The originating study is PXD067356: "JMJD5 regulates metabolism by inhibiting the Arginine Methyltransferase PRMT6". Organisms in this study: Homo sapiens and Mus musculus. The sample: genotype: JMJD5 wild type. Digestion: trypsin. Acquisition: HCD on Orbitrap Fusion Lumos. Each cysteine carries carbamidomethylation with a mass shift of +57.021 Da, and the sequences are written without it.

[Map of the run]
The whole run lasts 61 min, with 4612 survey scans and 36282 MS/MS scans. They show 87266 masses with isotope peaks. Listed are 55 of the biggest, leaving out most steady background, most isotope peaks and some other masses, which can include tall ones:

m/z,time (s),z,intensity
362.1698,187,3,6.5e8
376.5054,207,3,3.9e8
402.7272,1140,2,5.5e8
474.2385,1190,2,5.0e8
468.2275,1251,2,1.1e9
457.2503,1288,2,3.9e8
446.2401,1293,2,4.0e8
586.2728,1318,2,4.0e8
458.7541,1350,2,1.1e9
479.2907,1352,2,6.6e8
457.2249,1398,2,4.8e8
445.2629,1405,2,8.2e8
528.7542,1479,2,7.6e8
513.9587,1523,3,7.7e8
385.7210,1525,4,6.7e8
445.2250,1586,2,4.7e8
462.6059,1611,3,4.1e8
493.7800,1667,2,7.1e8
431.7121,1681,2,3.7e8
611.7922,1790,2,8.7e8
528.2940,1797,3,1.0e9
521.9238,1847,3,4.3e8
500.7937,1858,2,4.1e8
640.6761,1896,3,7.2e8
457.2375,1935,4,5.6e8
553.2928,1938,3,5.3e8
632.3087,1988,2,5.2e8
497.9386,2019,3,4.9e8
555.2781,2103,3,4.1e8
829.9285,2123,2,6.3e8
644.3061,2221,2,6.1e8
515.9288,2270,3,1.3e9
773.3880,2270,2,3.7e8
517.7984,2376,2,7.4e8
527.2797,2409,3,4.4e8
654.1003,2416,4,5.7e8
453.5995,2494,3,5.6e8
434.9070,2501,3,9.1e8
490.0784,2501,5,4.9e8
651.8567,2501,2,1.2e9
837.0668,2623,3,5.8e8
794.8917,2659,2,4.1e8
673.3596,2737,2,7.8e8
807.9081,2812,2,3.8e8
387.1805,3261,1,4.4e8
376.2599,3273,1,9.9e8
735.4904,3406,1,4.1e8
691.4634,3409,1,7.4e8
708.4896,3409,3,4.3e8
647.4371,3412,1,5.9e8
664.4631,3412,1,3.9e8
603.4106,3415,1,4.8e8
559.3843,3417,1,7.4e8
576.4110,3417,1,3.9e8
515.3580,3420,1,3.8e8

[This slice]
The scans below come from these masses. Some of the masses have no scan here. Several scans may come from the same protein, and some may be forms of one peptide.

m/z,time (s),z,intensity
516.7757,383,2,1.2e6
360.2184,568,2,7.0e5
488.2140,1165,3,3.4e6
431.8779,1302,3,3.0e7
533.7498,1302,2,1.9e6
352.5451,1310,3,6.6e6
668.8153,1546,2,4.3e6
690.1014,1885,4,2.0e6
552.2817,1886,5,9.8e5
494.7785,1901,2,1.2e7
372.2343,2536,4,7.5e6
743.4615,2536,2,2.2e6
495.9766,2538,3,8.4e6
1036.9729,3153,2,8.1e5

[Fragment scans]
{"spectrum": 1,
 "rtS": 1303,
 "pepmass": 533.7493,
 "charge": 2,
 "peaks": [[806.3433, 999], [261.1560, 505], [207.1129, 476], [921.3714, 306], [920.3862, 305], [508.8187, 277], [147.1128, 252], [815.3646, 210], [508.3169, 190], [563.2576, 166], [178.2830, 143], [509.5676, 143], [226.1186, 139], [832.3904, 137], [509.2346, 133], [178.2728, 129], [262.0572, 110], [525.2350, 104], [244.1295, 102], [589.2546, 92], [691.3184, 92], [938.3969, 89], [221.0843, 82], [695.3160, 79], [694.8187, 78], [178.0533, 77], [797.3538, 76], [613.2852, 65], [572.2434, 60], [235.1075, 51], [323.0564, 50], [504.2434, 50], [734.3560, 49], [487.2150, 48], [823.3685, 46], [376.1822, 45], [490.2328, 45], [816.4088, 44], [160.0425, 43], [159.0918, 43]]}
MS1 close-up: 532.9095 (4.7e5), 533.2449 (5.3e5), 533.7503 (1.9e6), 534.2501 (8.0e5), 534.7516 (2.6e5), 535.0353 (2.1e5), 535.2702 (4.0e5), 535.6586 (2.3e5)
Ions assigned: {"147.1128": "y1 +K", "261.1560": "y2 +N", "376.1822": "y3 +D", "504.2434": "y4 +Q", "832.3904": "y7 +GRD", "490.2328": "y8^2+ +F", "235.1075": "b2 +SF", "563.2576": "b5 +GRD", "691.3184": "b6 +Q", "806.3433": "b7 +D", "920.3862": "b8 +N", "244.1295": "y2-NH3", "487.2150": "y4-NH3", "815.3646": "y7-NH3", "207.1129": "a2", "525.2350": "precursor-NH3^2+"}
Likeliest peptide: SFGRDQDNK
Estimated confidence: near certain
Alternatives: n/a

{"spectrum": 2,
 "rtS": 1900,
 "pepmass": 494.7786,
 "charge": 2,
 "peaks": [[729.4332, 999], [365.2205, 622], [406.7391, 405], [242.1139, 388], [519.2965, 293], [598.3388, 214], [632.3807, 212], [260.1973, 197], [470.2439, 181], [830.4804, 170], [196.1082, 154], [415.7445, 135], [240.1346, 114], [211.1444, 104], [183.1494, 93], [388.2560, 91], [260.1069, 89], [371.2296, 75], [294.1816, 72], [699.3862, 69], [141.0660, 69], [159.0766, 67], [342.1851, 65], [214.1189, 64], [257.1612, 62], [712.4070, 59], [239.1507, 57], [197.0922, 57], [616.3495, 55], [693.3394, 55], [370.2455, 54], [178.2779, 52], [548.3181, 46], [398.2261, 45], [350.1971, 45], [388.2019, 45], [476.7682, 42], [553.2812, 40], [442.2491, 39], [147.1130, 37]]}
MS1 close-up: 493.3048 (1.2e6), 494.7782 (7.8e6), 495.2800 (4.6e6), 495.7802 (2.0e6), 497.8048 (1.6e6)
Ions assigned: {"260.1973": "y2 +KI", "388.2560": "y3 +Q", "519.2965": "y4 +M", "632.3807": "y5 +L", "729.4332": "y6 +P", "365.2205": "y6^2+", "830.4804": "y7 +T", "415.7445": "y7^2+", "159.0766": "b2 +GT", "370.2455": "y3-H2O", "371.2296": "y3-NH3", "712.4070": "y6-NH3", "406.7391": "y7-H2O^2+", "141.0660": "b2-H2O", "242.1139": "b3-H2O", "183.1494": "internal-PL-CO", "211.1444": "internal-PL", "257.1612": "internal-QK", "260.1069": "internal-MQ", "342.1851": "internal-PLM", "388.2019": "internal-MQK", "470.2439": "internal-PLMQ", "598.3388": "internal-PLMQK"}
Likeliest peptide: GTTPLMQKI
Estimated confidence: near certain
Alternatives: n/a

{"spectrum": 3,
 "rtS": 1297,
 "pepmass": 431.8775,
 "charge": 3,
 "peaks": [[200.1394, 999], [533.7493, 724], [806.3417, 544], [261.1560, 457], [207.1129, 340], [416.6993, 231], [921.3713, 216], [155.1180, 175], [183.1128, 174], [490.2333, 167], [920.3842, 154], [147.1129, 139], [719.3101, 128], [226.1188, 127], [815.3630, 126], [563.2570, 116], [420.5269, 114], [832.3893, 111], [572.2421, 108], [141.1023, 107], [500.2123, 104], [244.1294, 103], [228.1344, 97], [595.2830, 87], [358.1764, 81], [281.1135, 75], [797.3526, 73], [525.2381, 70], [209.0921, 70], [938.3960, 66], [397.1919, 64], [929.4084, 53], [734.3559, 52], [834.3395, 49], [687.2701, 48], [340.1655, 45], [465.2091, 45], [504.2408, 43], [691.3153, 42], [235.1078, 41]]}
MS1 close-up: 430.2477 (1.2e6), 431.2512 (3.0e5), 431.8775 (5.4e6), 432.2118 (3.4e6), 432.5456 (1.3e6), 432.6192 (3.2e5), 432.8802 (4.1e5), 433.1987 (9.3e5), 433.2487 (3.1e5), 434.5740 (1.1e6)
Against scan 1, the neutral mass is about 227.13 Da heavier. The two peak together, so the shorter may have broken off the longer in the ion source. Recurring here: that scan's y1, y2, y4, y7 and y8^2+.
Ions assigned: {"147.1129": "y1 +K", "261.1560": "y2 +N", "504.2408": "y4 +QD", "832.3893": "y7 +GRD", "416.6993": "y7^2+", "490.2333": "y8^2+ +F", "533.7493": "y9^2+ +S", "228.1344": "b2 +NI", "244.1294": "y2-NH3", "358.1764": "y3-H2O", "815.3630": "y7-NH3", "525.2381": "y9-NH3^2+", "200.1394": "a2", "207.1129": "internal-SF-CO", "235.1078": "internal-SF"}
Likeliest peptide: NISFGRDQDNK
Estimated confidence: near certain
Alternatives: n/a

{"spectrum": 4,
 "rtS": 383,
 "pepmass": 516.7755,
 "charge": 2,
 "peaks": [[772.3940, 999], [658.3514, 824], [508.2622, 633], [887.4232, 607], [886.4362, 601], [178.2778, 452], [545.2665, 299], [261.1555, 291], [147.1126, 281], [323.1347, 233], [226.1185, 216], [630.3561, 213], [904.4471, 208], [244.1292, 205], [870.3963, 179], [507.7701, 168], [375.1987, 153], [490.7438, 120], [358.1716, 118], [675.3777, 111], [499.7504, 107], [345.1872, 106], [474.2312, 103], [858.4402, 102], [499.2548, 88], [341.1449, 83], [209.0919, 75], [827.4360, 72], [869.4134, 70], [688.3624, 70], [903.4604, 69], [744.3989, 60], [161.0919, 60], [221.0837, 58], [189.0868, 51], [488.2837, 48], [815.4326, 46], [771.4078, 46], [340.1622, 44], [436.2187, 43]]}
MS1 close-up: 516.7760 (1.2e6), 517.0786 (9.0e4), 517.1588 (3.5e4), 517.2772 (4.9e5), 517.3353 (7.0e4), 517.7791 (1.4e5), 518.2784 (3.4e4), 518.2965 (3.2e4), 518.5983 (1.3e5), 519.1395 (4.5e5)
Ions assigned: {"147.1126": "y1 +K", "261.1555": "y2 +N", "375.1987": "y3 +N", "488.2837": "y4 +L", "688.3624": "y6 +EA", "189.0868": "b2 +ST", "345.1872": "b3 +R", "474.2312": "b4 +E", "545.2665": "b5 +A", "658.3514": "b6 +L", "772.3940": "b7 +N", "886.4362": "b8 +N", "244.1292": "y2-NH3", "358.1716": "y3-NH3", "827.4360": "y7-NH3", "869.4134": "b8-NH3", "161.0919": "a2", "630.3561": "a6", "744.3989": "a7", "858.4402": "a8", "507.7701": "precursor-H2O^2+", "508.2622": "precursor-NH3^2+"}
Likeliest peptide: STREALNNK
Estimated confidence: near certain
Alternatives: n/a

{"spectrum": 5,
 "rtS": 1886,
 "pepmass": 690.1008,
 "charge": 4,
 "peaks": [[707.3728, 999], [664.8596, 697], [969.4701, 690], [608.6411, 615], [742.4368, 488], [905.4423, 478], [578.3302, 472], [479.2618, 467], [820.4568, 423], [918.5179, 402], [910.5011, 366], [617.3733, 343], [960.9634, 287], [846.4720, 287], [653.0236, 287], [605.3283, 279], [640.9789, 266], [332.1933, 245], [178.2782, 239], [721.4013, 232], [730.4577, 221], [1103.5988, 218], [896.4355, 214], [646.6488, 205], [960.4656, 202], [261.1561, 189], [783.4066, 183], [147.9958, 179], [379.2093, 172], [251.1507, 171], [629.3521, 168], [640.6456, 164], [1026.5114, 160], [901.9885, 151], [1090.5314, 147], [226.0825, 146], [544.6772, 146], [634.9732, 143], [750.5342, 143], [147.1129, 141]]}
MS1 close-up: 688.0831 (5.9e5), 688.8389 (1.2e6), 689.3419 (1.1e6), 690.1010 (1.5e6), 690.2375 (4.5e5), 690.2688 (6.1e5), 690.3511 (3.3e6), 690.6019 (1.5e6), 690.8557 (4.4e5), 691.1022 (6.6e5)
Ions assigned: {"147.1129": "y1 +K", "261.1561": "y2 +N", "332.1933": "y3 +A", "479.2618": "y4 +F", "578.3302": "y5 +V", "707.3728": "y6 +E", "820.4568": "y7 +I", "905.4423": "b16^2+", "969.4701": "b17^2+ +Q", "646.6488": "b17^3+", "1090.5314": "b19^2+ +IE", "226.0825": "b2-H2O", "896.4355": "b16-H2O^2+", "960.4656": "b17-H2O^2+", "960.9634": "b17-NH3^2+"}
Likeliest peptide: ENESPDVRRDKPVTGEQIEVFANK
Estimated confidence: very likely
Alternatives: n/a

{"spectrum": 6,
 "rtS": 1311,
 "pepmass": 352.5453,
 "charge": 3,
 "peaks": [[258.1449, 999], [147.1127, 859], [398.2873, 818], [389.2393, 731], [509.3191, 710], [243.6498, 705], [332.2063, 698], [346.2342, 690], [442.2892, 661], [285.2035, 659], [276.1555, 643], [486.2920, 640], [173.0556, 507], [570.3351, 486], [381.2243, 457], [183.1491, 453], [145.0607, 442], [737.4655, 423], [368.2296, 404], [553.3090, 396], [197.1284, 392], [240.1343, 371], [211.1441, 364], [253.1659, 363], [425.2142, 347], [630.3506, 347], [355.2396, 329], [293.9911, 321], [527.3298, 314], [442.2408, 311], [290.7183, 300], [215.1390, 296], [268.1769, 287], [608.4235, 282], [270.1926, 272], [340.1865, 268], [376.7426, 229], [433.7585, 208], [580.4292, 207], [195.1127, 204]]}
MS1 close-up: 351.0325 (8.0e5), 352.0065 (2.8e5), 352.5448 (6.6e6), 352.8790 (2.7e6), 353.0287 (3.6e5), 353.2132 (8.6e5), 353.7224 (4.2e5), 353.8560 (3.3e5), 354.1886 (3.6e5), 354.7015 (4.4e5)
Ions assigned: {"147.1127": "y1 +K", "276.1555": "y2 +E", "389.2393": "y3 +L", "486.2920": "y4 +P", "243.6498": "y4^2+", "442.2892": "y7^2+ +LRK", "173.0556": "b1 +(+43.01)-E", "442.2408": "b3 +LR", "570.3351": "b4 +K", "376.7426": "y6-H2O^2+", "425.2142": "b3-NH3", "553.3090": "b4-NH3", "145.0607": "a1", "258.1449": "a2", "183.1491": "internal-PL-CO", "211.1441": "internal-PL", "270.1926": "internal-LR", "285.2035": "internal-RK", "340.1865": "internal-PLE", "398.2873": "internal-LRK"}
Likeliest peptide: (+43.01)-ELRKPLEK
Estimated confidence: very likely
Alternatives: n/a

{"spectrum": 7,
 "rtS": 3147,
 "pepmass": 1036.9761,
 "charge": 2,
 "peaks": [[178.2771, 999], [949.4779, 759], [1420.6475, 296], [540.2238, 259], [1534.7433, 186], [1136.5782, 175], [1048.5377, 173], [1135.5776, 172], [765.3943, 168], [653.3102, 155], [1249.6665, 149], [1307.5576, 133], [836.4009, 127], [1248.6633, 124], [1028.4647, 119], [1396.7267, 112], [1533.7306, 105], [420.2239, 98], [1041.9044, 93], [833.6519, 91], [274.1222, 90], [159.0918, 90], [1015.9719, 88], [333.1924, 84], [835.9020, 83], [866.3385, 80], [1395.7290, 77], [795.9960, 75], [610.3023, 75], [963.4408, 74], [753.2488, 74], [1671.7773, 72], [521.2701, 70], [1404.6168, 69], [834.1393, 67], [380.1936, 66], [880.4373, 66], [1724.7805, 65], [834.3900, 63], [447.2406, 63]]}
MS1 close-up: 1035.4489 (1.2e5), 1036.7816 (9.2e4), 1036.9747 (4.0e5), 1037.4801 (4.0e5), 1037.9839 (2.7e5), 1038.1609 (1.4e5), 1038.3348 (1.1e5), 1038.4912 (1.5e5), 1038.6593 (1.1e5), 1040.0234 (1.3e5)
Ions assigned: {"333.1924": "y2 +WK", "420.2239": "y3 +S", "834.3900": "y6 +NWN", "963.4408": "y7 +E", "1307.5576": "y10 +NTE", "1420.6475": "y11 +L", "1533.7306": "y12 +I", "835.9020": "y13^2+ +H", "274.1222": "b2 +(+43.01)-MV", "540.2238": "b4 +EH", "653.3102": "b5 +I", "880.4373": "b7 +LN", "1028.4647": "precursor-NH3^2+", "380.1936": "internal-EHI", "159.0918": "imm. W", "836.4009": "y13^2+ iso1", "1534.7433": "y12 iso1"}
Likeliest peptide: (+43.01)-MVEHILNTEENWNSWK
Estimated confidence: very likely
Alternatives: n/a

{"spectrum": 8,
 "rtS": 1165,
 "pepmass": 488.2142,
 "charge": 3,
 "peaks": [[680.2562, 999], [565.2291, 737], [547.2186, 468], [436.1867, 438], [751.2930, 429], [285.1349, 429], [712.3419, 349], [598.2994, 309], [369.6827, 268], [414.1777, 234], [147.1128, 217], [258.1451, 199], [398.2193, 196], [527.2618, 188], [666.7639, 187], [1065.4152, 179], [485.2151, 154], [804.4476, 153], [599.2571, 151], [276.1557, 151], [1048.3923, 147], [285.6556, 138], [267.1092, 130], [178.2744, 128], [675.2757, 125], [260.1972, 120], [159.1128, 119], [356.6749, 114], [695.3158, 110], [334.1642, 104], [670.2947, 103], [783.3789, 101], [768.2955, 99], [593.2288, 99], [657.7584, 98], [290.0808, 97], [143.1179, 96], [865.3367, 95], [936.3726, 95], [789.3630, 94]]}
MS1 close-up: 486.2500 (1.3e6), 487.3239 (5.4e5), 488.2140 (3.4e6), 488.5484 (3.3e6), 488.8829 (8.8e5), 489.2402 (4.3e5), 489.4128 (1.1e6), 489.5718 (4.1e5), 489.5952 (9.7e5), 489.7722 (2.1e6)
Ions assigned: {"147.1128": "y1 +K", "276.1557": "y2 +E", "436.1867": "y3 +C", "565.2291": "y4 +E", "680.2562": "y5 +D", "751.2930": "y6 +A", "865.3367": "y7 +N", "936.3726": "y8 +A", "1065.4152": "y9 +E", "675.2757": "y11^2+ +FH", "398.2193": "b3 +IFH", "527.2618": "b4 +E", "598.2994": "b5 +A", "712.3419": "b6 +N", "356.6749": "b6^2+", "783.3789": "b7 +A", "258.1451": "y2-H2O", "547.2186": "y4-H2O", "1048.3923": "y9-NH3", "593.2288": "y10-NH3^2+", "666.7639": "y11-NH3^2+", "695.3158": "b6-NH3", "267.1092": "internal-HE", "285.1349": "internal-FH", "290.0808": "internal-EC", "414.1777": "internal-FHE", "485.2151": "internal-FHEA"}
Likeliest peptide: IFHEANADECEK
Estimated confidence: near certain
Alternatives: n/a

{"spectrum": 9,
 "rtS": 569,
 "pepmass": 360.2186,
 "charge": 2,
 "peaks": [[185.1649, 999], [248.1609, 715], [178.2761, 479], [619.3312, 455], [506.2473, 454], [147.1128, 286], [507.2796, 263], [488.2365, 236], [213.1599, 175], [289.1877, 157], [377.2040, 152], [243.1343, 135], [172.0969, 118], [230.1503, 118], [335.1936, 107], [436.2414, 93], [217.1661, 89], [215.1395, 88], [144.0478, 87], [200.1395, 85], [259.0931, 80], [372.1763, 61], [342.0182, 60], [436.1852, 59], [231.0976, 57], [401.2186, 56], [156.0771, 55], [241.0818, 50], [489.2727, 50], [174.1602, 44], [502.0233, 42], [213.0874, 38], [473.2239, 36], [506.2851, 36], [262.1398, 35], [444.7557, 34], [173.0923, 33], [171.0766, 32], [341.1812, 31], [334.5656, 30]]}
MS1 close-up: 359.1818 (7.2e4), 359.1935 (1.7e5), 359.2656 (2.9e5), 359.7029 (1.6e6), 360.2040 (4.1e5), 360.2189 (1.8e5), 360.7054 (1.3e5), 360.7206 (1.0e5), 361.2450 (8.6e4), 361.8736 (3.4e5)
Ions assigned: {"147.1128": "y1 +K", "248.1609": "y2 +T", "335.1936": "y3 +S", "436.2414": "y4 +T", "507.2796": "y5 +A", "213.1599": "b2 +VI", "230.1503": "y2-H2O", "489.2727": "y5-H2O", "185.1649": "a2", "173.0923": "internal-AT"}
Likeliest peptide: VIATSTK
Estimated confidence: likely
Alternatives: VLATSTK, long shot

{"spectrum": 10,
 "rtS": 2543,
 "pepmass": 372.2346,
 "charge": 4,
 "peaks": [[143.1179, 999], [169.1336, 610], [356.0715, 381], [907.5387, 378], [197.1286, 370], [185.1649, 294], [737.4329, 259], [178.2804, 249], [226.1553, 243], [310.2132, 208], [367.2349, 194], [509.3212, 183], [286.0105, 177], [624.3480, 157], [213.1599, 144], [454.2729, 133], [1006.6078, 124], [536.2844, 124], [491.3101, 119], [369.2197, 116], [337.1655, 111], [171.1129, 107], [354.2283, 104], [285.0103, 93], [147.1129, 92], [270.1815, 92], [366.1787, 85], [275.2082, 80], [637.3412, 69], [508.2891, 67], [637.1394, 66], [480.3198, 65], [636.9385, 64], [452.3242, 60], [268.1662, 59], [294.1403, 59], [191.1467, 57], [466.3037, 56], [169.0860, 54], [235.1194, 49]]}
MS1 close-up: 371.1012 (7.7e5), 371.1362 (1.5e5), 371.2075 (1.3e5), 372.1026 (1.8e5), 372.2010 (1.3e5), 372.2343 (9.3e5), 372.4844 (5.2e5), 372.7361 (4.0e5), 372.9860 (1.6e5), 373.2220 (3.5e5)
Ions assigned: {"147.1129": "y1 +K", "275.2082": "y2 +K", "509.3212": "y4 +HP", "624.3480": "y5 +D", "737.4329": "y6 +L", "369.2197": "y6^2+", "907.5387": "y8 +GL", "454.2729": "y8^2+", "1006.6078": "y9 +V", "171.1129": "b2 +GI", "268.1662": "b3 +P", "367.2349": "b4 +V", "480.3198": "b5 +L", "491.3101": "y4-H2O", "143.1179": "a2", "452.3242": "a5", "169.1336": "internal-PV-CO", "185.1649": "internal-VL-CO", "197.1286": "internal-PV", "213.1599": "internal-VL", "226.1553": "internal-PK", "235.1194": "internal-HP", "270.1815": "internal-LVG", "310.2132": "internal-IPV", "366.1787": "internal-LDH", "466.3037": "internal-PVLVG"}
Likeliest peptide: GIPVLVGLLDHPKK
Estimated confidence: near certain
Alternatives: n/a

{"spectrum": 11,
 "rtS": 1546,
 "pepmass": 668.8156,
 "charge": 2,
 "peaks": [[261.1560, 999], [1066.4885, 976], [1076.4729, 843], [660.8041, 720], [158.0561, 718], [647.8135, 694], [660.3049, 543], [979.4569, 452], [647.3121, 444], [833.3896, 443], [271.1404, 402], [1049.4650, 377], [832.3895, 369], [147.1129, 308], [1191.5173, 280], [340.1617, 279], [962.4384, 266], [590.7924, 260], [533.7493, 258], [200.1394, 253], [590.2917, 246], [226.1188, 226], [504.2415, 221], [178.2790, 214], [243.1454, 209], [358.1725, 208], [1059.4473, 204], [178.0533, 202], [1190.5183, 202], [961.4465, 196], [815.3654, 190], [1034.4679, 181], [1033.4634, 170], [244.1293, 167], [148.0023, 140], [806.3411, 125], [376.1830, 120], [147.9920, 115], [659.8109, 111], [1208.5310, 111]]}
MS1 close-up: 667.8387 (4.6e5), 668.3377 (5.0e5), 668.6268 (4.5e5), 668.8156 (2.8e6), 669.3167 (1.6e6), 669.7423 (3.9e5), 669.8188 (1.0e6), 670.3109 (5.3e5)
Compared with scan 3, this peptide measures about 43.01 Da heavier. The peaks in common include that scan's y1, y2, y4, y7 and y9^2+. Shifted by that mass: scan 3's b2 to 271.1404.
Ions assigned: {"147.1129": "y1 +K", "261.1560": "y2 +N", "376.1830": "y3 +D", "504.2415": "y4 +Q", "832.3895": "y7 +GRD", "979.4569": "y8 +F", "1066.4885": "y9 +S", "533.7493": "y9^2+", "590.2917": "y10^2+ +I", "158.0561": "b1 +(+43.01)-N", "271.1404": "b2 +I", "358.1725": "b3 +S", "833.3896": "b7", "961.4465": "b8 +Q", "1076.4729": "b9 +D", "1190.5183": "b10 +N", "244.1293": "y2-NH3", "962.4384": "y8-NH3", "1049.4650": "y9-NH3", "340.1617": "b3-H2O", "1059.4473": "b9-NH3", "243.1454": "a2", "659.8109": "precursor-H2O^2+", "660.3049": "precursor-NH3^2+", "590.7924": "y10^2+ iso1", "660.8041": "precursor-NH3^2+ iso1", "1191.5173": "b10 iso1"}
Likeliest peptide: (+43.01)-NISFGRDQDNK
Estimated confidence: very likely
Alternatives: n/a

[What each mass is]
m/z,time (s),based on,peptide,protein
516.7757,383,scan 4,STREALNNK,THOC1
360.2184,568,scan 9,VIATSTK (I or L uncertain),RPL6 (or a close relative)
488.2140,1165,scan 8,IFHEANADECEK,BRCA2
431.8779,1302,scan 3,NISFGRDQDNK,CTNND1
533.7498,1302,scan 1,SFGRDQDNK,CTNND1
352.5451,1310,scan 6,(+43.01)-ELRKPLEK,CTNND1
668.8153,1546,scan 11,(+43.01)-NISFGRDQDNK,CTNND1
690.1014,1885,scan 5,ENESPDVRRDKPVTGEQIEVFANK,THOC1
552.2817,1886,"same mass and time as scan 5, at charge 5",ENESPDVRRDKPVTGEQIEVFANK,THOC1
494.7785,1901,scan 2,GTTPLMQKI,a variant or close relative of CTNND1
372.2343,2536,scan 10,GIPVLVGLLDHPKK,CTNND1
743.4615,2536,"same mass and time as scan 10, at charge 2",GIPVLVGLLDHPKK,CTNND1
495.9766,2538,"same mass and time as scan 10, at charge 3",GIPVLVGLLDHPKK,CTNND1
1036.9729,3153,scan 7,(+43.01)-MVEHILNTEENWNSWK,THOC1

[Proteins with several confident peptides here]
- Scans 1, 2, 3, 6, 10 and 11: 5 peptides of Catenin delta-1 (CTNND1, O60716) or of its close relatives.
- Scans 4, 5 and 7: 3 peptides of THO complex subunit 1 (THOC1, Q96FV9). These scans cover residues 20-28, 377-392 and 557-580 of its 657 residues.